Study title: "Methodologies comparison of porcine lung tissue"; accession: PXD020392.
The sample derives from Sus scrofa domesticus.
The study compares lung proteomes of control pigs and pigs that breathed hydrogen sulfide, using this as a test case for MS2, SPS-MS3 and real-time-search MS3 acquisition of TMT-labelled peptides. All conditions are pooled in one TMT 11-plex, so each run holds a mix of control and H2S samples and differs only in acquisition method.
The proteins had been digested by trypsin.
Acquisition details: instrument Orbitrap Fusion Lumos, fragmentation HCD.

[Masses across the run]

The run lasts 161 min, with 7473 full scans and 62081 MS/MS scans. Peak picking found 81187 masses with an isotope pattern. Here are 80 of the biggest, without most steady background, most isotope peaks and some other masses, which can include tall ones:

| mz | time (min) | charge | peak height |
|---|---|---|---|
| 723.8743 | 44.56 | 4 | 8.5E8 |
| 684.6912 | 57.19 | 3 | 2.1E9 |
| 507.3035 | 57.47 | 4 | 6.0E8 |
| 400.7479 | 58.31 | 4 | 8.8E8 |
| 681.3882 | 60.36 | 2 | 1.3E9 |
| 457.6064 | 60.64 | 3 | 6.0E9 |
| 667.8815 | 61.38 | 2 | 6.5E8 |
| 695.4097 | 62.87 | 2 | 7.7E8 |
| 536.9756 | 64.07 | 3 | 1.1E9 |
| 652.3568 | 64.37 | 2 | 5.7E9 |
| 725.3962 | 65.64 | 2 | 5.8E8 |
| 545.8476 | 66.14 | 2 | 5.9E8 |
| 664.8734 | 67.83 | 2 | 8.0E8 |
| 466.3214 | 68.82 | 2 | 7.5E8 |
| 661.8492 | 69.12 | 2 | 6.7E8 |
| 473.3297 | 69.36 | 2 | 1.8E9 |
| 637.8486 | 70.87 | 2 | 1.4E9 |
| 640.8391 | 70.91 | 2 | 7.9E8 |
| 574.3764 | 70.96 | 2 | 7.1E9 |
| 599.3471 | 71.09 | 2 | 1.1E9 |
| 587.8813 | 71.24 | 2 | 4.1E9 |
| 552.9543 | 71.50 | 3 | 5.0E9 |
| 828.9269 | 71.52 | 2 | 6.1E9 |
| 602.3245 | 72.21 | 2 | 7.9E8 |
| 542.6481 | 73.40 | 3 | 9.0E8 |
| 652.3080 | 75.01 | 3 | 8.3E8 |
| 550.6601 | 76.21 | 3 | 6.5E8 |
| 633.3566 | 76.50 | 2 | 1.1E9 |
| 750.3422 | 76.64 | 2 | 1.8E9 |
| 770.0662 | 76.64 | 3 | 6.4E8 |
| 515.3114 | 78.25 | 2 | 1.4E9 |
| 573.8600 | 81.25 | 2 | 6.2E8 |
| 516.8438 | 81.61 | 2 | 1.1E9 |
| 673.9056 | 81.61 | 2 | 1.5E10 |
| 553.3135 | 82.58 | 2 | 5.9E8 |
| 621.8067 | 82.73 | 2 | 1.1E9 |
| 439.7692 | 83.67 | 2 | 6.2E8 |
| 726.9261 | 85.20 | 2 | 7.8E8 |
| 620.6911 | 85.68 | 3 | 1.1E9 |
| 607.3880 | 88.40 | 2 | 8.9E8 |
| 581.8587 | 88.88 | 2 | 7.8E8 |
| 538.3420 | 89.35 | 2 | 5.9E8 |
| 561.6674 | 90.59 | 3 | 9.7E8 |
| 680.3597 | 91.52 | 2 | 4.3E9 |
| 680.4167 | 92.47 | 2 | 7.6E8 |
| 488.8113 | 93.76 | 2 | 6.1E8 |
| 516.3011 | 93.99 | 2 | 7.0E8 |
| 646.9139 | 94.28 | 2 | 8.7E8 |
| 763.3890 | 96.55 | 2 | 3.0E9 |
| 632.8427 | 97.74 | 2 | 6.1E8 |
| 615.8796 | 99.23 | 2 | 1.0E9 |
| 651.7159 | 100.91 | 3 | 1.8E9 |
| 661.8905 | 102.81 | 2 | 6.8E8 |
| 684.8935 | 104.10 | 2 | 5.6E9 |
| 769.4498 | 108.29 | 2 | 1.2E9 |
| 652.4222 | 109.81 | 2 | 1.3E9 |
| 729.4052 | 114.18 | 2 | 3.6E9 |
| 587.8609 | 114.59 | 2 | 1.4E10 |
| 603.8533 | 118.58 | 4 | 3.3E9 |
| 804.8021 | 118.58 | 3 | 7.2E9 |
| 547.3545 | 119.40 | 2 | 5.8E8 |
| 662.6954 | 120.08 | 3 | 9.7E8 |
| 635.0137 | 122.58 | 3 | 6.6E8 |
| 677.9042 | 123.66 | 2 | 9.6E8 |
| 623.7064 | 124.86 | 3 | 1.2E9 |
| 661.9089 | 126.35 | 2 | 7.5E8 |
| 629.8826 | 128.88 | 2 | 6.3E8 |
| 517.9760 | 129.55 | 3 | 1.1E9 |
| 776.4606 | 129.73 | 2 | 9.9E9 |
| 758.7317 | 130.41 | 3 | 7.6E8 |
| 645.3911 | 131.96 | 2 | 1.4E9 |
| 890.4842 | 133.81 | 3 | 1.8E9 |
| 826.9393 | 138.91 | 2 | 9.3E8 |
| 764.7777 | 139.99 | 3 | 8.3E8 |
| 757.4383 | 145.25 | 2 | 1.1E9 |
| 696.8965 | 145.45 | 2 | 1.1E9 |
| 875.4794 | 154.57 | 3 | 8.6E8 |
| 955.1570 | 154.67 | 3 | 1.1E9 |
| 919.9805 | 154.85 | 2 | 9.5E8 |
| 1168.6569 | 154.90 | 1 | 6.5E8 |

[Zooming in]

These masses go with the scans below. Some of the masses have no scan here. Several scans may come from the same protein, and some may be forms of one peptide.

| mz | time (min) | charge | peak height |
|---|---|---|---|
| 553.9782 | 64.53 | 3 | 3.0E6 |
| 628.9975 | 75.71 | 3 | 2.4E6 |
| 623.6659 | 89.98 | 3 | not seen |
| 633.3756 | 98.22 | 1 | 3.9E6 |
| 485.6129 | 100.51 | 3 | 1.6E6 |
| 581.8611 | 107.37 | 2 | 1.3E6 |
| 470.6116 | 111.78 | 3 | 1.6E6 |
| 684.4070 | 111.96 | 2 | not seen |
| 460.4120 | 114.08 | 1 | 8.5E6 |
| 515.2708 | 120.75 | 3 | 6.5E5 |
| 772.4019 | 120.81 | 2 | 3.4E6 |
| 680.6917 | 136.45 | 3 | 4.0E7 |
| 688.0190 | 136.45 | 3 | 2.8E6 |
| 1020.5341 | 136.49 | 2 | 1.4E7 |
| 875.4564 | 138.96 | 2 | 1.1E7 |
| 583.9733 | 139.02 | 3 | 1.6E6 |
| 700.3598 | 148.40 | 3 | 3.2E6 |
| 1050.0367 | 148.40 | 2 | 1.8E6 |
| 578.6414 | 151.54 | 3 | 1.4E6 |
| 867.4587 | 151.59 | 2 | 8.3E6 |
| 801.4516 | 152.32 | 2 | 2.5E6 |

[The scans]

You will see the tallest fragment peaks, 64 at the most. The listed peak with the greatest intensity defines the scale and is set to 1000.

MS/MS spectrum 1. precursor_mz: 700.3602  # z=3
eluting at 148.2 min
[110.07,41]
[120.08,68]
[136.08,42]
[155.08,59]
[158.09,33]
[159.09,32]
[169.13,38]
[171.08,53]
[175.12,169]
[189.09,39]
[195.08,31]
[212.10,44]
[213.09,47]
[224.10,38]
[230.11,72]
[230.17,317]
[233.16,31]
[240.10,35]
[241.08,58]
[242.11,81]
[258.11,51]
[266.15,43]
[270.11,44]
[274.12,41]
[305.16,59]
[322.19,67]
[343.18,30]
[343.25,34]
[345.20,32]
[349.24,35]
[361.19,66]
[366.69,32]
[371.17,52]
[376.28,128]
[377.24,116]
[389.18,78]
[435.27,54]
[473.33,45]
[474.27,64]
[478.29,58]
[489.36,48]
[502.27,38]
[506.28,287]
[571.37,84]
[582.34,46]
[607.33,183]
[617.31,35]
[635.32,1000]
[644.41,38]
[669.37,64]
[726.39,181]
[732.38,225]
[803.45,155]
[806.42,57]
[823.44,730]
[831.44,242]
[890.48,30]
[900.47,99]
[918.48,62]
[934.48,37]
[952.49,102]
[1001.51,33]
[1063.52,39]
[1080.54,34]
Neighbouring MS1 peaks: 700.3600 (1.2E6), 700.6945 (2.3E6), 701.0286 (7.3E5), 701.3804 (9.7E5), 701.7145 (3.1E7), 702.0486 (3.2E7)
Peptide call: (tmt)-FEEPVSTQEPGSFLFR
Assignment confidence: near certain
Source protein: Plexin B2 (PLXNB2, A0A8W4FCM1)
Assigned peaks:
[110.07,41] "?"
[120.08,68] "Imm-F"
[136.08,42] "?"
[155.08,59] "internal-PG"
[158.09,33] "y1-17"
[159.09,32] "?"
[169.13,38] "?"
[171.08,53] "internal-ST-18"
[175.12,169] "y1"
[189.09,39] "internal-ST"
[195.08,31] "?"
[212.10,44] "internal-TQ-18"
[213.09,47] "?"
[224.10,38] "internal-PGS-18"
[230.11,72] "internal-TQ"
[230.17,317] "intact tag"
[233.16,31] "?"
[240.10,35] "internal-QE-18"
[241.08,58] "?"
[242.11,81] "internal-PGS"
[258.11,51] "internal-QE"
[266.15,43] "?"
[270.11,44] "?"
[274.12,41] "?"
[305.16,59] "y2-17"
[322.19,67] "y2"
[343.18,30] "?"
[343.25,34] "?"
[345.20,32] "?"
[349.24,35] "a1"
[361.19,66] "?"
[366.69,32] "?"
[371.17,52] "?"
[376.28,128] "?"
[377.24,116] "b1"
[389.18,78] "internal-PGSF"
[435.27,54] "y3"
[473.33,45] "?"
[474.27,64] "?"
[478.29,58] "a2"
[489.36,48] "?"
[502.27,38] "internal-PGSFL"
[506.28,287] "b2"
[571.37,84] "?"
[582.34,46] "y4"
[607.33,183] "a3"
[617.31,35] "b3-18"
[635.32,1000] "b3"
[644.41,38] "?"
[669.37,64] "y5"
[726.39,181] "y6"
[732.38,225] "b4"
[803.45,155] "a5"
[806.42,57] "y7-17"
[823.44,730] "y7"
[831.44,242] "b5"
[890.48,30] "a6"
[900.47,99] "b6-18"
[918.48,62] "b6"
[934.48,37] "y8-18"
[952.49,102] "y8"
[1001.51,33] "b7-18"
[1063.52,39] "y9-17"
[1080.54,34] "y9"

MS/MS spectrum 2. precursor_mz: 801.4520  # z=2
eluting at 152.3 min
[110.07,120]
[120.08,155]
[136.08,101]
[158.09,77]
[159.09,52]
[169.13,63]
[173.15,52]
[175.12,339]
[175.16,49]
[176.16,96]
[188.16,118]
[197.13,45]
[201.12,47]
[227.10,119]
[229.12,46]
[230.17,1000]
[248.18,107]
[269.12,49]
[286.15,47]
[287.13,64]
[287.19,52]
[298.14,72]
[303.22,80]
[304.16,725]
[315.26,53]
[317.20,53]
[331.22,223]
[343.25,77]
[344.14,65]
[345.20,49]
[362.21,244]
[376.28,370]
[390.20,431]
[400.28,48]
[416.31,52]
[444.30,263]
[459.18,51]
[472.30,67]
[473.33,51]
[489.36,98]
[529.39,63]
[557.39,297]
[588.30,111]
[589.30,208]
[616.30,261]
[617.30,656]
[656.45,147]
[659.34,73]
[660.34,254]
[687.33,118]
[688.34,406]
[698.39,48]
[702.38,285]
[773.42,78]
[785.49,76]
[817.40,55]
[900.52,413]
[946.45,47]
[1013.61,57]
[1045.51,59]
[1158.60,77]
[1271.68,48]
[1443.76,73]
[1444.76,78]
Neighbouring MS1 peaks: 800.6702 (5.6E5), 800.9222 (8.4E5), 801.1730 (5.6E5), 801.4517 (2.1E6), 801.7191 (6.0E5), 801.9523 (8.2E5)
Peptide call: (tmt)-TLLVEDILGDER
Assignment confidence: near certain
Source protein: Phosphodiesterase (PDE10A, A0A287B941)
Assigned peaks:
[110.07,120] "?"
[120.08,155] "?"
[136.08,101] "?"
[158.09,77] "y1-17"
[159.09,52] "?"
[169.13,63] "?"
[173.15,52] "?"
[175.12,339] "y1"
[175.16,49] "?"
[176.16,96] "?"
[188.16,118] "?"
[197.13,45] "?"
[201.12,47] "?"
[227.10,119] "?"
[229.12,46] "?"
[230.17,1000] "intact tag"
[248.18,107] "?"
[269.12,49] "?"
[286.15,47] "y2-18"
[287.13,64] "y2-17"
[287.19,52] "?"
[298.14,72] "?"
[303.22,80] "a1"
[304.16,725] "y2"
[315.26,53] "?"
[317.20,53] "?"
[331.22,223] "b1"
[343.25,77] "?"
[344.14,65] "internal-VED"
[345.20,49] "?"
[362.21,244] "?"
[376.28,370] "?"
[390.20,431] "?"
[400.28,48] "?"
[416.31,52] "a2"
[444.30,263] "b2"
[459.18,51] "y4-17"
[472.30,67] "?"
[473.33,51] "?"
[489.36,98] "?"
[529.39,63] "a3"
[557.39,297] "b3"
[588.30,111] "?"
[589.30,208] "?"
[616.30,261] "?"
[617.30,656] "?"
[656.45,147] "b4"
[659.34,73] "?"
[660.34,254] "?"
[687.33,118] "?"
[688.34,406] "?"
[698.39,48] "?"
[702.38,285] "y6"
[773.42,78] "?"
[785.49,76] "b5"
[817.40,55] "y7"
[900.52,413] "b6"
[946.45,47] "y8"
[1013.61,57] "b7"
[1045.51,59] "y9"
[1158.60,77] "y10"
[1271.68,48] "y11"
[1443.76,73] "?"
[1444.76,78] "?"

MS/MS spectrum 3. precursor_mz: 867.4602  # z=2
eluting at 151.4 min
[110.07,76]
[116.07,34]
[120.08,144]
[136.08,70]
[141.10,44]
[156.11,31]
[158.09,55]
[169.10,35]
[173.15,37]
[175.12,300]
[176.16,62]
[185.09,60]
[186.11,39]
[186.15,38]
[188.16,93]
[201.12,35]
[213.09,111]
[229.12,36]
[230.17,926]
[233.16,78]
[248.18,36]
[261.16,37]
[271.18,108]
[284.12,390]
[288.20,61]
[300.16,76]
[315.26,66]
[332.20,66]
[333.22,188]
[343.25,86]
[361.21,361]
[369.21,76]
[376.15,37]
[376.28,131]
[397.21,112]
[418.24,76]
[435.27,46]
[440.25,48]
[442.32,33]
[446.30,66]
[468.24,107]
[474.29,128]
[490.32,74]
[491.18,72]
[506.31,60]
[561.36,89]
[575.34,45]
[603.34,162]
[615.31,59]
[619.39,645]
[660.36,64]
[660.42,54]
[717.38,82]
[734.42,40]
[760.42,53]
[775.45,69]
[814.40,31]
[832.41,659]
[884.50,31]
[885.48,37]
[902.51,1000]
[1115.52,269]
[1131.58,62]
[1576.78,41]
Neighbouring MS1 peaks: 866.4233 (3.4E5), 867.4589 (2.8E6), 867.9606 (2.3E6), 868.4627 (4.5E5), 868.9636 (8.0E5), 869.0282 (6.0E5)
Peptide call: (tmt)-MLEGGDPADLAFLR
Assignment confidence: near certain
Source protein: Mannosyl-oligosaccharide glucosidase (MOGS, K7N7E7)
Assigned peaks:
[110.07,76] "?"
[116.07,34] "?"
[120.08,144] "Imm-F"
[136.08,70] "?"
[141.10,44] "internal-PA-28"
[156.11,31] "?"
[158.09,55] "y1-17"
[169.10,35] "internal-PA"
[173.15,37] "?"
[175.12,300] "y1"
[176.16,62] "?"
[185.09,60] "internal-DP-28"
[186.11,39] "?"
[186.15,38] "?"
[188.16,93] "?"
[201.12,35] "internal-DL-28"
[213.09,111] "internal-DP"
[229.12,36] "internal-DL"
[230.17,926] "intact tag"
[233.16,78] "internal-FL-28"
[248.18,36] "?"
[261.16,37] "internal-FL"
[271.18,108] "y2-17"
[284.12,390] "internal-DPA"
[288.20,61] "y2"
[300.16,76] "internal-LEG"
[315.26,66] "?"
[332.20,66] "internal-LAF"
[333.22,188] "a1"
[343.25,86] "?"
[361.21,361] "b1"
[369.21,76] "?"
[376.15,37] "?"
[376.28,131] "?"
[397.21,112] "internal-PADL"
[418.24,76] "y3-17"
[435.27,46] "y3"
[440.25,48] "?"
[442.32,33] "?"
[446.30,66] "a2"
[468.24,107] "internal-PADLA"
[474.29,128] "b2"
[490.32,74] "?"
[491.18,72] "?"
[506.31,60] "y4"
[561.36,89] "?"
[575.34,45] "a3"
[603.34,162] "b3"
[615.31,59] "internal-PADLAF"
[619.39,645] "y5"
[660.36,64] "b4"
[660.42,54] "?"
[717.38,82] "b5"
[734.42,40] "y6"
[760.42,53] "?"
[775.45,69] "?"
[814.40,31] "b6-18"
[832.41,659] "b6"
[884.50,31] "y8-18"
[885.48,37] "y8-17"
[902.51,1000] "y8"
[1115.52,269] "b9"
[1131.58,62] "y11"
[1576.78,41] "?"

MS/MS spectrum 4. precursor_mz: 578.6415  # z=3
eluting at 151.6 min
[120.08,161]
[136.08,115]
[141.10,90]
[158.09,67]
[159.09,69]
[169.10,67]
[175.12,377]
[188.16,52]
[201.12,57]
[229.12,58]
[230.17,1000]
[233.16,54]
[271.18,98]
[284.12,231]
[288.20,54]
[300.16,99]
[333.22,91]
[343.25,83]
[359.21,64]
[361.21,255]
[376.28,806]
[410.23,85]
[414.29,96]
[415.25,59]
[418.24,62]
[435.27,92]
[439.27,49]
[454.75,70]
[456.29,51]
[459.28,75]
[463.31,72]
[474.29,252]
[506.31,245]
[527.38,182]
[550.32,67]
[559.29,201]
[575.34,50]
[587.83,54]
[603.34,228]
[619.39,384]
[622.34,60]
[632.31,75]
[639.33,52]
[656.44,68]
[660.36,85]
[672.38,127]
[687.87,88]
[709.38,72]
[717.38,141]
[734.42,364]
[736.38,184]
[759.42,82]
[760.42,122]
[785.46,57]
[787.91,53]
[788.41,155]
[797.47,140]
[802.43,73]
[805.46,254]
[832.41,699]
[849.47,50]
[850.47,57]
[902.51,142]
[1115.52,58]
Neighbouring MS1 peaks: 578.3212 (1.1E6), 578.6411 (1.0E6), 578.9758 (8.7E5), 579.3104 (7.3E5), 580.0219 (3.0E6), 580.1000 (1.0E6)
The same neutral mass as scan 3, at another charge and at about the same time. Recurring here: scan 3's b9, y1, y2, y3, y4, y5, y6 and y8.
Peptide call: (tmt)-MLEGGDPADLAFLR
Assignment confidence: near certain
Source protein: Mannosyl-oligosaccharide glucosidase (MOGS, K7N7E7)
Assigned peaks:
[120.08,161] "Imm-F"
[136.08,115] "?"
[141.10,90] "internal-PA-28"
[158.09,67] "y1-17"
[159.09,69] "?"
[169.10,67] "internal-PA"
[175.12,377] "y1"
[188.16,52] "?"
[201.12,57] "internal-DL-28"
[229.12,58] "internal-DL"
[230.17,1000] "intact tag"
[233.16,54] "?"
[271.18,98] "y2-17"
[284.12,231] "internal-DPA"
[288.20,54] "y2"
[300.16,99] "internal-LEG"
[333.22,91] "a1"
[343.25,83] "?"
[359.21,64] "?"
[361.21,255] "b1"
[376.28,806] "?"
[410.23,85] "?"
[414.29,96] "?"
[415.25,59] "?"
[418.24,62] "y3-17"
[435.27,92] "y3"
[439.27,49] "?"
[454.75,70] "?"
[456.29,51] "?"
[459.28,75] "?"
[463.31,72] "?"
[474.29,252] "b2"
[506.31,245] "y4"
[527.38,182] "?"
[550.32,67] "?"
[559.29,201] "?"
[575.34,50] "a3"
[587.83,54] "?"
[603.34,228] "b3"
[619.39,384] "y5"
[622.34,60] "?"
[632.31,75] "?"
[639.33,52] "?"
[656.44,68] "?"
[660.36,85] "b4"
[672.38,127] "?"
[687.87,88] "?"
[709.38,72] "?"
[717.38,141] "b5"
[734.42,364] "y6"
[736.38,184] "?"
[759.42,82] "?"
[760.42,122] "?"
[785.46,57] "?"
[787.91,53] "?"
[788.41,155] "?"
[797.47,140] "?"
[802.43,73] "?"
[805.46,254] "y7"
[832.41,699] "b6"
[849.47,50] "?"
[850.47,57] "?"
[902.51,142] "y8"
[1115.52,58] "b9"

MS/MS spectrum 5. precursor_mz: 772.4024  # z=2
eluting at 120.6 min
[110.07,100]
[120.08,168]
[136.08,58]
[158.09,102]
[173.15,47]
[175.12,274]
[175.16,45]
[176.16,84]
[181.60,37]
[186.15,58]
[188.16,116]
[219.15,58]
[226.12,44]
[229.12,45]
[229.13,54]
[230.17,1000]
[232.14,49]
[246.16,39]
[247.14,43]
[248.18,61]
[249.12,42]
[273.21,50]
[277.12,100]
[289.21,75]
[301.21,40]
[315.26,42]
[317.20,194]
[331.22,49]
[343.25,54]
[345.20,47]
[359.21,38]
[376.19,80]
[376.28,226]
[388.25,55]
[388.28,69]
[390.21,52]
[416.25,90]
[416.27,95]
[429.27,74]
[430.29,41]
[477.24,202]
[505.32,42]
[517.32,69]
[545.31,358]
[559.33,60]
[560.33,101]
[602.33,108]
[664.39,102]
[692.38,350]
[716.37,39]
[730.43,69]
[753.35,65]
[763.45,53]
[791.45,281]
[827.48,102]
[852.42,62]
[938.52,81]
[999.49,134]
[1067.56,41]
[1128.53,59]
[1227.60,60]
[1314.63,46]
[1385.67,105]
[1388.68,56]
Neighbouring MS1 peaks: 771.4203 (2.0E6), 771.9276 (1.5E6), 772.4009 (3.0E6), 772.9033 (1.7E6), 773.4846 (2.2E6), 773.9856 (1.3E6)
Peptide call: (tmt)-SVEFVFESGSAR
Assignment confidence: near certain
Source protein: Mannosyl-oligosaccharide glucosidase (MOGS, K7N7E7)
Assigned peaks:
[110.07,100] "?"
[120.08,168] "Imm-F"
[136.08,58] "?"
[158.09,102] "y1-17"
[173.15,47] "?"
[175.12,274] "y1"
[175.16,45] "?"
[176.16,84] "?"
[181.60,37] "?"
[186.15,58] "?"
[188.16,116] "?"
[219.15,58] "internal-FV-28"
[226.12,44] "?"
[229.12,45] "internal-VE"
[229.13,54] "y2-17"
[230.17,1000] "intact tag"
[232.14,49] "?"
[246.16,39] "y2"
[247.14,43] "internal-FV"
[248.18,61] "?"
[249.12,42] "internal-EF-28"
[273.21,50] "?"
[277.12,100] "internal-EF"
[289.21,75] "a1"
[301.21,40] "?"
[315.26,42] "?"
[317.20,194] "b1"
[331.22,49] "?"
[343.25,54] "?"
[345.20,47] "?"
[359.21,38] "?"
[376.19,80] "internal-VEF"
[376.28,226] "?"
[388.25,55] "?"
[388.28,69] "a2"
[390.21,52] "y4"
[416.25,90] "?"
[416.27,95] "b2"
[429.27,74] "?"
[430.29,41] "?"
[477.24,202] "y5"
[505.32,42] "?"
[517.32,69] "a3"
[545.31,358] "b3"
[559.33,60] "?"
[560.33,101] "?"
[602.33,108] "?"
[664.39,102] "a4"
[692.38,350] "b4"
[716.37,39] "?"
[730.43,69] "?"
[753.35,65] "y7"
[763.45,53] "a5"
[791.45,281] "b5"
[827.48,102] "?"
[852.42,62] "y8"
[938.52,81] "b6"
[999.49,134] "y9"
[1067.56,41] "b7"
[1128.53,59] "y10"
[1227.60,60] "y11"
[1314.63,46] "?"
[1385.67,105] "?"
[1388.68,56] "?"

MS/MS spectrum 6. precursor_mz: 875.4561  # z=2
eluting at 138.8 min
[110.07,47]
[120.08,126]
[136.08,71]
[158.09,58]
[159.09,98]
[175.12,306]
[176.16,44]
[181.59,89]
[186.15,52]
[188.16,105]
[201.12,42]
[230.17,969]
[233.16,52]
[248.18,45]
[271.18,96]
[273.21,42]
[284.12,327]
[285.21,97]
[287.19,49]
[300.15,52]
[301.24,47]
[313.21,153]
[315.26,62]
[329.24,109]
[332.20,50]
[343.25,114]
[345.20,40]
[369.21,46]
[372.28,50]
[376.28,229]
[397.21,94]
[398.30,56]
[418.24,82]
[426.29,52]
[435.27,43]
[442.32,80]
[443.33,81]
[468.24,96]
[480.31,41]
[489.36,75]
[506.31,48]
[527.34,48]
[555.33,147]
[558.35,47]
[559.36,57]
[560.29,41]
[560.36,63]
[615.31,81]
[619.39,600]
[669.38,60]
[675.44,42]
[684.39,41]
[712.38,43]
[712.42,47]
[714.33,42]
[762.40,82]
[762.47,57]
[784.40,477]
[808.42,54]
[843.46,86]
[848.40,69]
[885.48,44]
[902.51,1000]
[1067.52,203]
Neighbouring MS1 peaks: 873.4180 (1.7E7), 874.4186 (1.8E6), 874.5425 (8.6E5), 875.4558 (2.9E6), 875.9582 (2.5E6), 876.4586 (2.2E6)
Compared with scan 3, the neutral mass is about 15.99 Da heavier. The peaks in common include that scan's y1, y3, y4, y5 and y8. Moved by the same mass: scan 3's b6 to 848.40.
Peptide call: (tmt)-M(ox)LEGGDPADLAFLR
Assignment confidence: likely
Source protein: Mannosyl-oligosaccharide glucosidase (MOGS, K7N7E7), if the peptide is right
Assigned peaks:
[110.07,47] "?"
[120.08,126] "Imm-F"
[136.08,71] "?"
[158.09,58] "y1-17"
[159.09,98] "?"
[175.12,306] "y1"
[176.16,44] "?"
[181.59,89] "?"
[186.15,52] "?"
[188.16,105] "?"
[201.12,42] "?"
[230.17,969] "intact tag"
[233.16,52] "?"
[248.18,45] "?"
[271.18,96] "y2-17"
[273.21,42] "?"
[284.12,327] "internal-DPA"
[285.21,97] "?"
[287.19,49] "?"
[300.15,52] "internal-LEG"
[301.24,47] "?"
[313.21,153] "?"
[315.26,62] "?"
[329.24,109] "?"
[332.20,50] "internal-LAF"
[343.25,114] "?"
[345.20,40] "?"
[369.21,46] "?"
[372.28,50] "?"
[376.28,229] "?"
[397.21,94] "internal-PADL"
[398.30,56] "?"
[418.24,82] "y3-17"
[426.29,52] "b2-64"
[435.27,43] "y3"
[442.32,80] "?"
[443.33,81] "?"
[468.24,96] "internal-PADLA"
[480.31,41] "?"
[489.36,75] "?"
[506.31,48] "y4"
[527.34,48] "?"
[555.33,147] "b3-64"
[558.35,47] "?"
[559.36,57] "?"
[560.29,41] "?"
[560.36,63] "?"
[615.31,81] "internal-PADLAF"
[619.39,600] "y5"
[669.38,60] "b5-64"
[675.44,42] "?"
[684.39,41] "?"
[712.38,43] "?"
[712.42,47] "?"
[714.33,42] "?"
[762.40,82] "?"
[762.47,57] "?"
[784.40,477] "b6-64"
[808.42,54] "?"
[843.46,86] "p-64^2"
[848.40,69] "b6"
[885.48,44] "y8-17"
[902.51,1000] "y8"
[1067.52,203] "b9-64"

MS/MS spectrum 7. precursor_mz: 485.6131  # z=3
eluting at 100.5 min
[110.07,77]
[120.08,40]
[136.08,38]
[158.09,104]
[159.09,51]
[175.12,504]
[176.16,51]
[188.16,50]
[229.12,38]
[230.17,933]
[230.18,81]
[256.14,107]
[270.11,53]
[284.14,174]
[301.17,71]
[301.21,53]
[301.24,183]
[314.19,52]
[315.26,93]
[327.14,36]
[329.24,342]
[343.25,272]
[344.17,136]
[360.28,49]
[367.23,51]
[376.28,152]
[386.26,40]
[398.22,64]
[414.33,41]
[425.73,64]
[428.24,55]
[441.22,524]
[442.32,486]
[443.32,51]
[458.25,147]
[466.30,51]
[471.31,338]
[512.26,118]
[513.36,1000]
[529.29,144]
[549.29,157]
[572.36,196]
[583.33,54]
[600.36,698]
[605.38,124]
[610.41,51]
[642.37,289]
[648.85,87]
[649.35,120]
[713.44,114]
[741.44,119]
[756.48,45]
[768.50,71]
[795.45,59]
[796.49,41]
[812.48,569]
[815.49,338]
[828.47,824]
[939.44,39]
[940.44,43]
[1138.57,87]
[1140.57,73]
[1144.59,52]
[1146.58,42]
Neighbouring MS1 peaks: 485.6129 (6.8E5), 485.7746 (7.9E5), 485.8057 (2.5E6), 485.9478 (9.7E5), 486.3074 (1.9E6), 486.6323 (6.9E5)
Peptide call: (tmt)-LQELDAASK(tmt) with a sodium ion in place of a proton (+21.982 Da); the site is not settled
Assignment confidence: very likely
Source protein: Clathrin light chain (CLTB, A0A4X1SJS7)
Assigned peaks:
[110.07,77] "?"
[120.08,40] "?"
[136.08,38] "?"
[158.09,104] "?"
[159.09,51] "?"
[175.12,504] "?"
[176.16,51] "?"
[188.16,50] "?"
[229.12,38] "?"
[230.17,933] "intact tag"
[230.18,81] "?"
[256.14,107] "?"
[270.11,53] "?"
[284.14,174] "?"
[301.17,71] "?"
[301.21,53] "?"
[301.24,183] "?"
[314.19,52] "?"
[315.26,93] "a1"
[327.14,36] "?"
[329.24,342] "?"
[343.25,272] "b1"
[344.17,136] "?"
[360.28,49] "?"
[367.23,51] "?"
[376.28,152] "y1"
[386.26,40] "?"
[398.22,64] "?"
[414.33,41] "?"
[425.73,64] "?"
[428.24,55] "y6^2"
[441.22,524] "?"
[442.32,486] "?"
[443.32,51] "a2"
[458.25,147] "?"
[466.30,51] "?"
[471.31,338] "b2"
[512.26,118] "?"
[513.36,1000] "?"
[529.29,144] "?"
[549.29,157] "?"
[572.36,196] "a3"
[583.33,54] "b3-17"
[600.36,698] "b3"
[605.38,124] "y4"
[610.41,51] "?"
[642.37,289] "?"
[648.85,87] "?"
[649.35,120] "?"
[713.44,114] "b4"
[741.44,119] "?"
[756.48,45] "?"
[768.50,71] "?"
[795.45,59] "?"
[796.49,41] "?"
[812.48,569] "?"
[815.49,338] "?"
[828.47,824] "?"
[939.44,39] "?"
[940.44,43] "?"
[1138.57,87] "?"
[1140.57,73] "?"
[1144.59,52] "?"
[1146.58,42] "?"

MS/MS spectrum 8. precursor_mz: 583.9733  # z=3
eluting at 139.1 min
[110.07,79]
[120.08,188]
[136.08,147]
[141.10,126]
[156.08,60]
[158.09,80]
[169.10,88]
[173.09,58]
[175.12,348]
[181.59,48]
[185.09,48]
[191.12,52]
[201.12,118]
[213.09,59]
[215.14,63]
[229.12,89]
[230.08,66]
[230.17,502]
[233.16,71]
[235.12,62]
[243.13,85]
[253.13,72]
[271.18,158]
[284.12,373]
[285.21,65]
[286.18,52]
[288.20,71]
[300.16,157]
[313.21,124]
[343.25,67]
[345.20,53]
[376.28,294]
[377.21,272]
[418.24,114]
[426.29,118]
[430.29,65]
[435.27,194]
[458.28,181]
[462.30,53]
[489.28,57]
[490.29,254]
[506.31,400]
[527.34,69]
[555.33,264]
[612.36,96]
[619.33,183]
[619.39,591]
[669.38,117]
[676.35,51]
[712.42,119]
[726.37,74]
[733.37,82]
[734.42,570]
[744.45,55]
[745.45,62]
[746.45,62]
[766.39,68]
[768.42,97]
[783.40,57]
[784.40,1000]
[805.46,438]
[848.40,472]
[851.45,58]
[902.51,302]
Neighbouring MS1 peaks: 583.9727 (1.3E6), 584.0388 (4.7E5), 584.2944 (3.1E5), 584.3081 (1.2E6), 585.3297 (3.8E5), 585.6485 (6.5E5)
Compared with scan 3, the neutral mass is about 15.99 Da heavier. Shared peaks include scan 3's y1, y2, y3, y4, y5, y6 and y8. Moved by the same mass: that scan's b1 to 377.21, b2 to 490.29, b3 to 619.33, b4 to 676.35, b5 to 733.37.
Peptide call: (tmt)-M(ox)LEGGDPADLAFLR
Assignment confidence: near certain
Source protein: Mannosyl-oligosaccharide glucosidase (MOGS, K7N7E7)
Assigned peaks:
[110.07,79] "?"
[120.08,188] "Imm-F"
[136.08,147] "?"
[141.10,126] "internal-PA-28"
[156.08,60] "?"
[158.09,80] "y1-17"
[169.10,88] "internal-PA"
[173.09,58] "?"
[175.12,348] "y1"
[181.59,48] "?"
[185.09,48] "internal-DP-28"
[191.12,52] "?"
[201.12,118] "internal-DL-28"
[213.09,59] "internal-DP"
[215.14,63] "internal-LE-28"
[229.12,89] "internal-DL"
[230.08,66] "internal-GGD"
[230.17,502] "intact tag"
[233.16,71] "?"
[235.12,62] "?"
[243.13,85] "internal-LE"
[253.13,72] "?"
[271.18,158] "y2-17"
[284.12,373] "internal-DPA"
[285.21,65] "?"
[286.18,52] "?"
[288.20,71] "y2"
[300.16,157] "internal-LEG"
[313.21,124] "?"
[343.25,67] "?"
[345.20,53] "?"
[376.28,294] "?"
[377.21,272] "b1"
[418.24,114] "y3-17"
[426.29,118] "b2-64"
[430.29,65] "?"
[435.27,194] "y3"
[458.28,181] "?"
[462.30,53] "a2"
[489.28,57] "y4-17"
[490.29,254] "b2"
[506.31,400] "y4"
[527.34,69] "?"
[555.33,264] "b3-64"
[612.36,96] "b4-64"
[619.33,183] "b3"
[619.39,591] "y5"
[669.38,117] "b5-64"
[676.35,51] "b4"
[712.42,119] "?"
[726.37,74] "?"
[733.37,82] "b5"
[734.42,570] "y6"
[744.45,55] "?"
[745.45,62] "?"
[746.45,62] "?"
[766.39,68] "?"
[768.42,97] "?"
[783.40,57] "?"
[784.40,1000] "b6-64"
[805.46,438] "y7"
[848.40,472] "b6"
[851.45,58] "?"
[902.51,302] "y8"

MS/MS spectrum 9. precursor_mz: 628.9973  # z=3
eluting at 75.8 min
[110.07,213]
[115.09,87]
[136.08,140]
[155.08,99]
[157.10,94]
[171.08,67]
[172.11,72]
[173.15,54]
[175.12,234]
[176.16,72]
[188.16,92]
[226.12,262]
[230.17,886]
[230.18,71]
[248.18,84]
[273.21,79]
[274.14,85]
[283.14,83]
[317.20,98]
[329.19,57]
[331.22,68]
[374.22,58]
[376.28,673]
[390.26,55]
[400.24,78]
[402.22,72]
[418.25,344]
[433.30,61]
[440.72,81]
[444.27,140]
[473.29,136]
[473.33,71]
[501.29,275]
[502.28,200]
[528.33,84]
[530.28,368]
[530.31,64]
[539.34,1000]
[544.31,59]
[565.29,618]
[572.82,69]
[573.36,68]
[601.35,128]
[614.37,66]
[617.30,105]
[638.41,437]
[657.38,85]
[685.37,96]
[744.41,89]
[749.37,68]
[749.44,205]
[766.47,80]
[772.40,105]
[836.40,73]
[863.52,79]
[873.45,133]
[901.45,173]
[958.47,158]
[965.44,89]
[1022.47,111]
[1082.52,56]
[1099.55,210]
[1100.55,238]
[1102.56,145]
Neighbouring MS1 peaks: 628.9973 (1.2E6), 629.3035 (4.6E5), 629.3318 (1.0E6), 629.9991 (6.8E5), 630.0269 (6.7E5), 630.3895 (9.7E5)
Peptide call: (tmt)-STM(ox)PSSEGPQVYK(tmt)
Assignment confidence: near certain
Source protein: Sarcoglycan delta (A0A8D0RKJ9)
Assigned peaks:
[110.07,213] "?"
[115.09,87] "?"
[136.08,140] "Imm-Y"
[155.08,99] "?"
[157.10,94] "?"
[171.08,67] "?"
[172.11,72] "?"
[173.15,54] "?"
[175.12,234] "?"
[176.16,72] "?"
[188.16,92] "?"
[226.12,262] "?"
[230.17,886] "intact tag"
[230.18,71] "?"
[248.18,84] "?"
[273.21,79] "?"
[274.14,85] "?"
[283.14,83] "internal-GPQ"
[317.20,98] "b1"
[329.19,57] "?"
[331.22,68] "?"
[374.22,58] "?"
[376.28,673] "y1"
[390.26,55] "a2"
[400.24,78] "b2-18"
[402.22,72] "?"
[418.25,344] "b2"
[433.30,61] "?"
[440.72,81] "?"
[444.27,140] "?"
[473.29,136] "?"
[473.33,71] "?"
[501.29,275] "b3-64"
[502.28,200] "?"
[528.33,84] "?"
[530.28,368] "?"
[530.31,64] "?"
[539.34,1000] "y2"
[544.31,59] "?"
[565.29,618] "b3"
[572.82,69] "?"
[573.36,68] "?"
[601.35,128] "?"
[614.37,66] "?"
[617.30,105] "?"
[638.41,437] "y3"
[657.38,85] "?"
[685.37,96] "b5-64"
[744.41,89] "?"
[749.37,68] "b5"
[749.44,205] "y4-17"
[766.47,80] "y4"
[772.40,105] "b6-64"
[836.40,73] "b6"
[863.52,79] "y5"
[873.45,133] "?"
[901.45,173] "b7-64"
[958.47,158] "b8-64"
[965.44,89] "b7"
[1022.47,111] "b8"
[1082.52,56] "?"
[1099.55,210] "?"
[1100.55,238] "?"
[1102.56,145] "?"

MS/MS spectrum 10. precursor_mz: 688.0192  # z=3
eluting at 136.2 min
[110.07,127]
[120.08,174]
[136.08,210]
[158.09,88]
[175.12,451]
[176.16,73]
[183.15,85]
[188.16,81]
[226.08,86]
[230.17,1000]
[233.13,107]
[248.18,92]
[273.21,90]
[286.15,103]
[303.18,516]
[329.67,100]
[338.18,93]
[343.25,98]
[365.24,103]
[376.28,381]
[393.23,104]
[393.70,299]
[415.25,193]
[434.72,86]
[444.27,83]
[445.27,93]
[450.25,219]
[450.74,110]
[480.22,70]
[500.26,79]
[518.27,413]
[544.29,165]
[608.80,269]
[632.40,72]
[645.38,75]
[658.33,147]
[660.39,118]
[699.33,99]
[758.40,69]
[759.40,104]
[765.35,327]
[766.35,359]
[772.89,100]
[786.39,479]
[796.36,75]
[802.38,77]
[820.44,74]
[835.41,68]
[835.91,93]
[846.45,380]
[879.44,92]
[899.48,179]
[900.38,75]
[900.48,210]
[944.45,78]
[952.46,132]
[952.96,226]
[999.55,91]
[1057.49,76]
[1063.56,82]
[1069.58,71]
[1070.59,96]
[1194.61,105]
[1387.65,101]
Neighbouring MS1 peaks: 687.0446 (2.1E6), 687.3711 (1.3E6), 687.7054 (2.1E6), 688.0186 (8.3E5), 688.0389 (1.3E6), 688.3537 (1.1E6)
Peptide call: (tmt)-YGPIADVSIVYDQQSR with a sodium ion in place of a proton (+21.982 Da) (unlocalised)
Assignment confidence: toss-up
Source protein: Transformer-2 protein homolog beta (TRA2B, A0A8D1LXB2), if the peptide is right
Assigned peaks:
[110.07,127] "?"
[120.08,174] "?"
[136.08,210] "Imm-Y"
[158.09,88] "y1-17"
[175.12,451] "y1"
[176.16,73] "?"
[183.15,85] "?"
[188.16,81] "?"
[226.08,86] "?"
[230.17,1000] "intact tag"
[233.13,107] "?"
[248.18,92] "?"
[273.21,90] "?"
[286.15,103] "?"
[303.18,516] "?"
[329.67,100] "?"
[338.18,93] "?"
[343.25,98] "?"
[365.24,103] "a1"
[376.28,381] "?"
[393.23,104] "b1"
[393.70,299] "?"
[415.25,193] "?"
[434.72,86] "?"
[444.27,83] "?"
[445.27,93] "?"
[450.25,219] "b2"
[450.74,110] "?"
[480.22,70] "?"
[500.26,79] "y4-18"
[518.27,413] "y4"
[544.29,165] "?"
[608.80,269] "?"
[632.40,72] "a4"
[645.38,75] "?"
[658.33,147] "?"
[660.39,118] "b4"
[699.33,99] "?"
[758.40,69] "?"
[759.40,104] "?"
[765.35,327] "?"
[766.35,359] "?"
[772.89,100] "?"
[786.39,479] "?"
[796.36,75] "y6"
[802.38,77] "?"
[820.44,74] "?"
[835.41,68] "y15^2"
[835.91,93] "y15^2+i"
[846.45,380] "?"
[879.44,92] "?"
[899.48,179] "?"
[900.38,75] "?"
[900.48,210] "?"
[944.45,78] "?"
[952.46,132] "?"
[952.96,226] "?"
[999.55,91] "?"
[1057.49,76] "?"
[1063.56,82] "?"
[1069.58,71] "?"
[1070.59,96] "?"
[1194.61,105] "y10"
[1387.65,101] "?"

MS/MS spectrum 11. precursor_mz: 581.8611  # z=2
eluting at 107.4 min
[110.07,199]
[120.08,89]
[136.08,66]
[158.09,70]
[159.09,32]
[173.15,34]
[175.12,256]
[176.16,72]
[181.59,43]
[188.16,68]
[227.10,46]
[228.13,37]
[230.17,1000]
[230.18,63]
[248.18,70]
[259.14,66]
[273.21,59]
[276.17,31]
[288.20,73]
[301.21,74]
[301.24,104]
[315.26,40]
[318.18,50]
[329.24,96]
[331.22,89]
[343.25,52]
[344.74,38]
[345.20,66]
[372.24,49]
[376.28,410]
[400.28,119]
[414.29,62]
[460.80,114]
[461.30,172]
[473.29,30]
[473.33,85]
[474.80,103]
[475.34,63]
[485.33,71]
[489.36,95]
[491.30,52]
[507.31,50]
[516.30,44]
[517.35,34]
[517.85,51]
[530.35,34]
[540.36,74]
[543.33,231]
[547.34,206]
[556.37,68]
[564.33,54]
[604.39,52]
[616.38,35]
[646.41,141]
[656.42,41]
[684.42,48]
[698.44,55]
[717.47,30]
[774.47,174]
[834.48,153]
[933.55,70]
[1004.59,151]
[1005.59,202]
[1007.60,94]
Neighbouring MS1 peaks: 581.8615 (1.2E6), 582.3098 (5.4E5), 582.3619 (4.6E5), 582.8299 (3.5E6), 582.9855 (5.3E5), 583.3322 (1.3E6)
Peptide call: (tmt)-VAFVQITR
Assignment confidence: near certain
Source protein: Transmembrane protein 135 (A0A8D0ZJD6)
Assigned peaks:
[110.07,199] "?"
[120.08,89] "Imm-F"
[136.08,66] "?"
[158.09,70] "y1-17"
[159.09,32] "?"
[173.15,34] "?"
[175.12,256] "y1"
[176.16,72] "?"
[181.59,43] "?"
[188.16,68] "?"
[227.10,46] "?"
[228.13,37] "?"
[230.17,1000] "intact tag"
[230.18,63] "?"
[248.18,70] "?"
[259.14,66] "y2-17"
[273.21,59] "?"
[276.17,31] "y2"
[288.20,73] "?"
[301.21,74] "?"
[301.24,104] "a1"
[315.26,40] "?"
[318.18,50] "internal-AFV"
[329.24,96] "b1"
[331.22,89] "?"
[343.25,52] "?"
[344.74,38] "?"
[345.20,66] "?"
[372.24,49] "?"
[376.28,410] "?"
[400.28,119] "b2"
[414.29,62] "?"
[460.80,114] "?"
[461.30,172] "?"
[473.29,30] "?"
[473.33,85] "?"
[474.80,103] "?"
[475.34,63] "?"
[485.33,71] "?"
[489.36,95] "?"
[491.30,52] "?"
[507.31,50] "?"
[516.30,44] "?"
[517.35,34] "?"
[517.85,51] "?"
[530.35,34] "?"
[540.36,74] "?"
[543.33,231] "?"
[547.34,206] "b3"
[556.37,68] "?"
[564.33,54] "?"
[604.39,52] "?"
[616.38,35] "y5"
[646.41,141] "b4"
[656.42,41] "?"
[684.42,48] "?"
[698.44,55] "?"
[717.47,30] "?"
[774.47,174] "b5"
[834.48,153] "y7"
[933.55,70] "?"
[1004.59,151] "?"
[1005.59,202] "?"
[1007.60,94] "?"

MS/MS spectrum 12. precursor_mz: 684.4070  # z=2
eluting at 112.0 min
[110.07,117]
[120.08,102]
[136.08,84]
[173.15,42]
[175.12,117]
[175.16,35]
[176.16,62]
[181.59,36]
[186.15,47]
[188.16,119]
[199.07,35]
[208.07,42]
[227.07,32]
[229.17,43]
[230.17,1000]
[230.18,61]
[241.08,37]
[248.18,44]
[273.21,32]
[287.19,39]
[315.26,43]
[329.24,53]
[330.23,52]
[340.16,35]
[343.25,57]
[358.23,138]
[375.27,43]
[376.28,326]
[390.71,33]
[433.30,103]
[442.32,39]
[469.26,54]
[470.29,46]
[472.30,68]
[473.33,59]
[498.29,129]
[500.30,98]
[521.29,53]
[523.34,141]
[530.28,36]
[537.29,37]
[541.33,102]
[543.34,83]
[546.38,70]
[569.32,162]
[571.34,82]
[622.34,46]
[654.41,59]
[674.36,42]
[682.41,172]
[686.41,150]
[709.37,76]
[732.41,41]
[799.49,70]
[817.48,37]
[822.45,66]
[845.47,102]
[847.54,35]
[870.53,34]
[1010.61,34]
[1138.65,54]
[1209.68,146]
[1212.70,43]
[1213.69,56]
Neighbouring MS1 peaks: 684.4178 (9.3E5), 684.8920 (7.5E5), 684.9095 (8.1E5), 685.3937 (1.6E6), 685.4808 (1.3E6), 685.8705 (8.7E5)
Peptide call: (tmt)-PGNALYFK(tmt)
Assignment confidence: near certain
Source protein: Sarcoglycan delta (A0A8D0RKJ9)
Assigned peaks:
[110.07,117] "?"
[120.08,102] "Imm-F"
[136.08,84] "Imm-Y"
[173.15,42] "?"
[175.12,117] "?"
[175.16,35] "?"
[176.16,62] "?"
[181.59,36] "?"
[186.15,47] "?"
[188.16,119] "?"
[199.07,35] "?"
[208.07,42] "?"
[227.07,32] "?"
[229.17,43] "?"
[230.17,1000] "intact tag"
[230.18,61] "?"
[241.08,37] "?"
[248.18,44] "?"
[273.21,32] "?"
[287.19,39] "?"
[315.26,43] "?"
[329.24,53] "?"
[330.23,52] "?"
[340.16,35] "?"
[343.25,57] "?"
[358.23,138] "?"
[375.27,43] "?"
[376.28,326] "y1"
[390.71,33] "?"
[433.30,103] "?"
[442.32,39] "?"
[469.26,54] "?"
[470.29,46] "a3"
[472.30,68] "?"
[473.33,59] "?"
[498.29,129] "b3"
[500.30,98] "?"
[521.29,53] "?"
[523.34,141] "y2"
[530.28,36] "?"
[537.29,37] "?"
[541.33,102] "a4"
[543.34,83] "?"
[546.38,70] "?"
[569.32,162] "b4"
[571.34,82] "?"
[622.34,46] "?"
[654.41,59] "a5"
[674.36,42] "?"
[682.41,172] "b5"
[686.41,150] "y3"
[709.37,76] "?"
[732.41,41] "?"
[799.49,70] "y4"
[817.48,37] "a6"
[822.45,66] "?"
[845.47,102] "b6"
[847.54,35] "?"
[870.53,34] "y5"
[1010.61,34] "?"
[1138.65,54] "?"
[1209.68,146] "?"
[1212.70,43] "?"
[1213.69,56] "?"

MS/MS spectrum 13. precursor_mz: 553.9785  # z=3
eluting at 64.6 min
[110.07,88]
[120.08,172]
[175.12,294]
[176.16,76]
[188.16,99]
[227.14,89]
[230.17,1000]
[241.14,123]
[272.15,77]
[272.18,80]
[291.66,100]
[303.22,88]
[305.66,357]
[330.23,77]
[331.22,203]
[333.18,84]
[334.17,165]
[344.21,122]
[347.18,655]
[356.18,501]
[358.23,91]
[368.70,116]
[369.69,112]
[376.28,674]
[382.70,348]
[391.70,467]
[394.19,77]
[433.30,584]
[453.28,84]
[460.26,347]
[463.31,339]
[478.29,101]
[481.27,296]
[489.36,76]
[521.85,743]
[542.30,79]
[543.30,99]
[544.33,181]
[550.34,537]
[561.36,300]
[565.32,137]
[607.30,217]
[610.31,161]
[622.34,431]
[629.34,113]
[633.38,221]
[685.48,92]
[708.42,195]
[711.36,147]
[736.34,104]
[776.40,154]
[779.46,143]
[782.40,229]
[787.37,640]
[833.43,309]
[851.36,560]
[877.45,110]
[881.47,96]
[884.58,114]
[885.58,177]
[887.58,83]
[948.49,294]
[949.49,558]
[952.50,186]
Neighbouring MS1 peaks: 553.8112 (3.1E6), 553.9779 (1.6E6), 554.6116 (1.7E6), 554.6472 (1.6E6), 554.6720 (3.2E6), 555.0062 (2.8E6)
Peptide call: (tmt)-NHETAVAFQGK(tmt)
Assignment confidence: near certain
Source protein: Plexin B2 (PLXNB2, A0A8W4FCM1)
Assigned peaks:
[110.07,88] "Imm-H"
[120.08,172] "Imm-F"
[175.12,294] "?"
[176.16,76] "?"
[188.16,99] "?"
[227.14,89] "?"
[230.17,1000] "intact tag"
[241.14,123] "b2^2"
[272.15,77] "?"
[272.18,80] "?"
[291.66,100] "?"
[303.22,88] "?"
[305.66,357] "b3^2"
[330.23,77] "?"
[331.22,203] "?"
[333.18,84] "?"
[334.17,165] "?"
[344.21,122] "b1"
[347.18,655] "b4-18^2"
[356.18,501] "b4^2"
[358.23,91] "?"
[368.70,116] "?"
[369.69,112] "?"
[376.28,674] "y1"
[382.70,348] "b5-18^2"
[391.70,467] "b5^2"
[394.19,77] "?"
[433.30,584] "y2"
[453.28,84] "a2"
[460.26,347] "?"
[463.31,339] "?"
[478.29,101] "?"
[481.27,296] "b2"
[489.36,76] "?"
[521.85,743] "?"
[542.30,79] "?"
[543.30,99] "?"
[544.33,181] "y3-17"
[550.34,537] "?"
[561.36,300] "y3"
[565.32,137] "?"
[607.30,217] "?"
[610.31,161] "b3"
[622.34,431] "?"
[629.34,113] "?"
[633.38,221] "?"
[685.48,92] "?"
[708.42,195] "y4"
[711.36,147] "b4"
[736.34,104] "?"
[776.40,154] "?"
[779.46,143] "y5"
[782.40,229] "b5"
[787.37,640] "?"
[833.43,309] "?"
[851.36,560] "?"
[877.45,110] "?"
[881.47,96] "b6"
[884.58,114] "?"
[885.58,177] "?"
[887.58,83] "?"
[948.49,294] "?"
[949.49,558] "?"
[952.50,186] "b7"

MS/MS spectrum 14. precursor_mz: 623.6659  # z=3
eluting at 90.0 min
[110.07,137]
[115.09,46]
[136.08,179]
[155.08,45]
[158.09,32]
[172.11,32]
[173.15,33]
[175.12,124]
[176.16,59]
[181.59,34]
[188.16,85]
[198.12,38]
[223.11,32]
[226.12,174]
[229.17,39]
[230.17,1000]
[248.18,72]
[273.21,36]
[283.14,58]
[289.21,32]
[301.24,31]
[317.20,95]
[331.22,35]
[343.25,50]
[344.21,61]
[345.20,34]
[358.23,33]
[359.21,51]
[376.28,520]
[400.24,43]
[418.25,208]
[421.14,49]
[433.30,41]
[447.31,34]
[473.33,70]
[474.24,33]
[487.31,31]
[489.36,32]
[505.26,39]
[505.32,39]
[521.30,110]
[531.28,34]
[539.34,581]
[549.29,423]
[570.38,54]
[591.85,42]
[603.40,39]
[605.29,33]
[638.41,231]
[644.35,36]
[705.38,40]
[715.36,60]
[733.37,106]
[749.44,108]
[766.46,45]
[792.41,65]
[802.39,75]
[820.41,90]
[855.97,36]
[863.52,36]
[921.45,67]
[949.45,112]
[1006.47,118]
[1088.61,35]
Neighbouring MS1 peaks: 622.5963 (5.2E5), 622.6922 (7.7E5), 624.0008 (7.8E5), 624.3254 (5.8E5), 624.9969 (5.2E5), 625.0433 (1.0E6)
Relative to scan 9, this peptide measures about 15.99 Da lighter. The peaks in common include scan 9's b1, b2, y1, y2, y3, y4 and y5. Moved by the same mass: scan 9's b3 to 549.29, b5 to 733.37, b6 to 820.41, b7 to 949.45, b8 to 1006.47.
Peptide call: (tmt)-STMPSSEGPQVYK(tmt)
Assignment confidence: near certain
Source protein: Sarcoglycan delta (A0A8D0RKJ9)
Assigned peaks:
[110.07,137] "?"
[115.09,46] "?"
[136.08,179] "Imm-Y"
[155.08,45] "internal-GP"
[158.09,32] "?"
[172.11,32] "?"
[173.15,33] "?"
[175.12,124] "?"
[176.16,59] "?"
[181.59,34] "?"
[188.16,85] "?"
[198.12,38] "internal-PQ-28"
[223.11,32] "?"
[226.12,174] "internal-PQ"
[229.17,39] "?"
[230.17,1000] "intact tag"
[248.18,72] "?"
[273.21,36] "?"
[283.14,58] "internal-GPQ"
[289.21,32] "a1"
[301.24,31] "?"
[317.20,95] "b1"
[331.22,35] "?"
[343.25,50] "?"
[344.21,61] "?"
[345.20,34] "?"
[358.23,33] "?"
[359.21,51] "?"
[376.28,520] "y1"
[400.24,43] "b2-18"
[418.25,208] "b2"
[421.14,49] "?"
[433.30,41] "?"
[447.31,34] "?"
[473.33,70] "?"
[474.24,33] "?"
[487.31,31] "?"
[489.36,32] "?"
[505.26,39] "?"
[505.32,39] "?"
[521.30,110] "a3"
[531.28,34] "b3-18"
[539.34,581] "y2"
[549.29,423] "b3"
[570.38,54] "?"
[591.85,42] "?"
[603.40,39] "?"
[605.29,33] "?"
[638.41,231] "y3"
[644.35,36] "?"
[705.38,40] "a5"
[715.36,60] "b5-18"
[733.37,106] "b5"
[749.44,108] "y4-17"
[766.46,45] "y4"
[792.41,65] "a6"
[802.39,75] "b6-18"
[820.41,90] "b6"
[855.97,36] "?"
[863.52,36] "y5"
[921.45,67] "a7"
[949.45,112] "b7"
[1006.47,118] "b8"
[1088.61,35] "?"

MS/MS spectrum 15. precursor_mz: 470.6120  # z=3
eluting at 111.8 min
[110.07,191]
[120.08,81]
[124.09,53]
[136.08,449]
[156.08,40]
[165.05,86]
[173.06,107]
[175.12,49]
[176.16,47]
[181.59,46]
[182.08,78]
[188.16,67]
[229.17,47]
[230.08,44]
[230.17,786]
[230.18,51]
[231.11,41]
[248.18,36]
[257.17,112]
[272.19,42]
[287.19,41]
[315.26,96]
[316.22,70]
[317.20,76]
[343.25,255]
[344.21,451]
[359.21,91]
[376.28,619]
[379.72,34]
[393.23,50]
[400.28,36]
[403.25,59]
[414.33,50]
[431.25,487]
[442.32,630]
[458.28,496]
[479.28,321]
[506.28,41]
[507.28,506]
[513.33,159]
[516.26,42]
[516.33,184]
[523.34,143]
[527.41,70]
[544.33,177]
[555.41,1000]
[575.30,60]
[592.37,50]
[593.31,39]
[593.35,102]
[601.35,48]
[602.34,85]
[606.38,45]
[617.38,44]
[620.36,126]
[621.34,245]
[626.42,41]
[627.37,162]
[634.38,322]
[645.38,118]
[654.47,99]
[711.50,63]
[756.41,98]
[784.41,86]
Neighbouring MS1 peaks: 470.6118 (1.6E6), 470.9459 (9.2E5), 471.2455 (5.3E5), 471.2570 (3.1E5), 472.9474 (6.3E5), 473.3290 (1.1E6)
Peptide call: (tmt)-LDYYLHK(tmt)
Assignment confidence: near certain
Source protein: Transmembrane protein 135 (A0A8D0ZJD6)
Assigned peaks:
[110.07,191] "Imm-H"
[120.08,81] "?"
[124.09,53] "?"
[136.08,449] "Imm-Y"
[156.08,40] "?"
[165.05,86] "?"
[173.06,107] "?"
[175.12,49] "?"
[176.16,47] "?"
[181.59,46] "?"
[182.08,78] "?"
[188.16,67] "?"
[229.17,47] "?"
[230.08,44] "?"
[230.17,786] "intact tag"
[230.18,51] "?"
[231.11,41] "?"
[248.18,36] "?"
[257.17,112] "y2^2"
[272.19,42] "?"
[287.19,41] "?"
[315.26,96] "a1"
[316.22,70] "?"
[317.20,76] "?"
[343.25,255] "b1"
[344.21,451] "?"
[359.21,91] "?"
[376.28,619] "y1"
[379.72,34] "?"
[393.23,50] "?"
[400.28,36] "?"
[403.25,59] "?"
[414.33,50] "?"
[431.25,487] "?"
[442.32,630] "?"
[458.28,496] "b2"
[479.28,321] "?"
[506.28,41] "?"
[507.28,506] "?"
[513.33,159] "y2"
[516.26,42] "?"
[516.33,184] "?"
[523.34,143] "?"
[527.41,70] "?"
[544.33,177] "?"
[555.41,1000] "?"
[575.30,60] "?"
[592.37,50] "?"
[593.31,39] "?"
[593.35,102] "a3"
[601.35,48] "?"
[602.34,85] "?"
[606.38,45] "?"
[617.38,44] "?"
[620.36,126] "?"
[621.34,245] "b3"
[626.42,41] "y3"
[627.37,162] "?"
[634.38,322] "?"
[645.38,118] "?"
[654.47,99] "?"
[711.50,63] "?"
[756.41,98] "a4"
[784.41,86] "b4"

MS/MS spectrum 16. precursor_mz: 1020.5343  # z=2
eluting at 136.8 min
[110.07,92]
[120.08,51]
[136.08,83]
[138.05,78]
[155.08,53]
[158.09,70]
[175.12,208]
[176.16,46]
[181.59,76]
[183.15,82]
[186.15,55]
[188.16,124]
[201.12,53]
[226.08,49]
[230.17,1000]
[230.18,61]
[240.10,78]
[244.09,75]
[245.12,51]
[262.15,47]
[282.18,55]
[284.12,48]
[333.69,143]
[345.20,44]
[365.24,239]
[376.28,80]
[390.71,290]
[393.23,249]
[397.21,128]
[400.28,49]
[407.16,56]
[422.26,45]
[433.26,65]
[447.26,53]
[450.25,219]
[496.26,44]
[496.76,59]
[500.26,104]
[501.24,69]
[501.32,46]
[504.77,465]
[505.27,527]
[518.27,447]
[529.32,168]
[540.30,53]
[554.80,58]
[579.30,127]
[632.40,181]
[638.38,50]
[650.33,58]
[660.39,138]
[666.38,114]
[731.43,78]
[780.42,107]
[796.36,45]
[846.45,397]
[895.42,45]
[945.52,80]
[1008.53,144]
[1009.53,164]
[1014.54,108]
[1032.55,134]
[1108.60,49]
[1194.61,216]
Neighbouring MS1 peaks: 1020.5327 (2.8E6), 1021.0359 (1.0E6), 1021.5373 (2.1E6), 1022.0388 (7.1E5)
Peptide call: (tmt)-YGPIADVSIVYDQQSR
Assignment confidence: near certain
Source protein: Transformer-2 protein homolog beta (TRA2B, A0A8D1LXB2)
Assigned peaks:
[110.07,92] "?"
[120.08,51] "?"
[136.08,83] "Imm-Y"
[138.05,78] "?"
[155.08,53] "internal-GP"
[158.09,70] "y1-17"
[175.12,208] "y1"
[176.16,46] "?"
[181.59,76] "?"
[183.15,82] "?"
[186.15,55] "?"
[188.16,124] "?"
[201.12,53] "internal-SI"
[226.08,49] "?"
[230.17,1000] "intact tag"
[230.18,61] "?"
[240.10,78] "?"
[244.09,75] "internal-DQ"
[245.12,51] "y2-17"
[262.15,47] "y2"
[282.18,55] "internal-PIA"
[284.12,48] "?"
[333.69,143] "?"
[345.20,44] "?"
[365.24,239] "a1"
[376.28,80] "?"
[390.71,290] "?"
[393.23,249] "b1"
[397.21,128] "internal-PIAD"
[400.28,49] "?"
[407.16,56] "internal-YDQ"
[422.26,45] "a2"
[433.26,65] "?"
[447.26,53] "?"
[450.25,219] "b2"
[496.26,44] "?"
[496.76,59] "?"
[500.26,104] "y4-18"
[501.24,69] "y4-17"
[501.32,46] "?"
[504.77,465] "?"
[505.27,527] "?"
[518.27,447] "y4"
[529.32,168] "?"
[540.30,53] "?"
[554.80,58] "?"
[579.30,127] "?"
[632.40,181] "a4"
[638.38,50] "?"
[650.33,58] "?"
[660.39,138] "b4"
[666.38,114] "?"
[731.43,78] "b5"
[780.42,107] "?"
[796.36,45] "y6"
[846.45,397] "b6"
[895.42,45] "y7"
[945.52,80] "b7"
[1008.53,144] "?"
[1009.53,164] "?"
[1014.54,108] "b8-18"
[1032.55,134] "b8"
[1108.60,49] "?"
[1194.61,216] "y10"

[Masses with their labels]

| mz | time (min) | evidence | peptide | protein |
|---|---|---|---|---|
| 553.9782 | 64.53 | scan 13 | (tmt)-NHETAVAFQGK(tmt) | PLXNB2 |
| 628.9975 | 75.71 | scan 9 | (tmt)-STM(ox)PSSEGPQVYK(tmt) | Sarcoglycan delta (A0A8D0RKJ9) |
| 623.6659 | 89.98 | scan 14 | (tmt)-STMPSSEGPQVYK(tmt) | Sarcoglycan delta (A0A8D0RKJ9) |
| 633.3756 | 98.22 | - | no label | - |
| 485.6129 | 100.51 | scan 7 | (tmt)-LQELDAASK(tmt) with a sodium ion in place of a proton (+21.982 Da); the site is not settled | CLTB |
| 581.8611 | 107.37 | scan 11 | (tmt)-VAFVQITR | Transmembrane protein 135 (A0A8D0ZJD6) |
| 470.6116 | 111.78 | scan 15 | (tmt)-LDYYLHK(tmt) | Transmembrane protein 135 (A0A8D0ZJD6) |
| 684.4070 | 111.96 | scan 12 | (tmt)-PGNALYFK(tmt) | Sarcoglycan delta (A0A8D0RKJ9) |
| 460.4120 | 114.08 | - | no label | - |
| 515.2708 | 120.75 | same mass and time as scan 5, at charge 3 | (tmt)-SVEFVFESGSAR | MOGS |
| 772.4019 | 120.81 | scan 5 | (tmt)-SVEFVFESGSAR | MOGS |
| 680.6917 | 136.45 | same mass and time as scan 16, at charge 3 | (tmt)-YGPIADVSIVYDQQSR | TRA2B |
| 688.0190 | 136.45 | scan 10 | (tmt)-YGPIADVSIVYDQQSR and a sodium ion in place of a proton (+21.982 Da), position not fixed by the fragments (only a guess) | TRA2B, if the peptide is right |
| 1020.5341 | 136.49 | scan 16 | (tmt)-YGPIADVSIVYDQQSR | TRA2B |
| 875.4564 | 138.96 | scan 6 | (tmt)-M(ox)LEGGDPADLAFLR (uncertain) | MOGS, if the peptide is right |
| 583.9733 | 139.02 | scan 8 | (tmt)-M(ox)LEGGDPADLAFLR | MOGS |
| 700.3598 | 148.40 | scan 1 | (tmt)-FEEPVSTQEPGSFLFR | PLXNB2 |
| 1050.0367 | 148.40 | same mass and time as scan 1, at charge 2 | (tmt)-FEEPVSTQEPGSFLFR | PLXNB2 |
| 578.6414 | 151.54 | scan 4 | (tmt)-MLEGGDPADLAFLR | MOGS |
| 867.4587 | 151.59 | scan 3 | (tmt)-MLEGGDPADLAFLR | MOGS |
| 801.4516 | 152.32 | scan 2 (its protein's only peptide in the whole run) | (tmt)-TLLVEDILGDER | PDE10A (rests on one peptide) |

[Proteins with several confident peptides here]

- Scans 1 and 13: 2 peptides of Plexin B2 (PLXNB2, A0A8W4FCM1). These scans cover residues 682-692 and 711-726 of its 1865 residues.
- Scans 3, 4, 5 and 8: 2 peptides of Mannosyl-oligosaccharide glucosidase (MOGS, K7N7E7). These scans cover residues 333-344 and 524-537 of its 839 residues. Scan 6 may belong here too.
- Scans 9, 12 and 14: 2 peptides of Sarcoglycan delta (A0A8D0RKJ9). These scans cover residues 11-23 and 97-104 of its 297 residues.
- Scans 11 and 15: 2 peptides of Transmembrane protein 135 (A0A8D0ZJD6). These scans cover residues 25-32 and 57-63 of its 149 residues.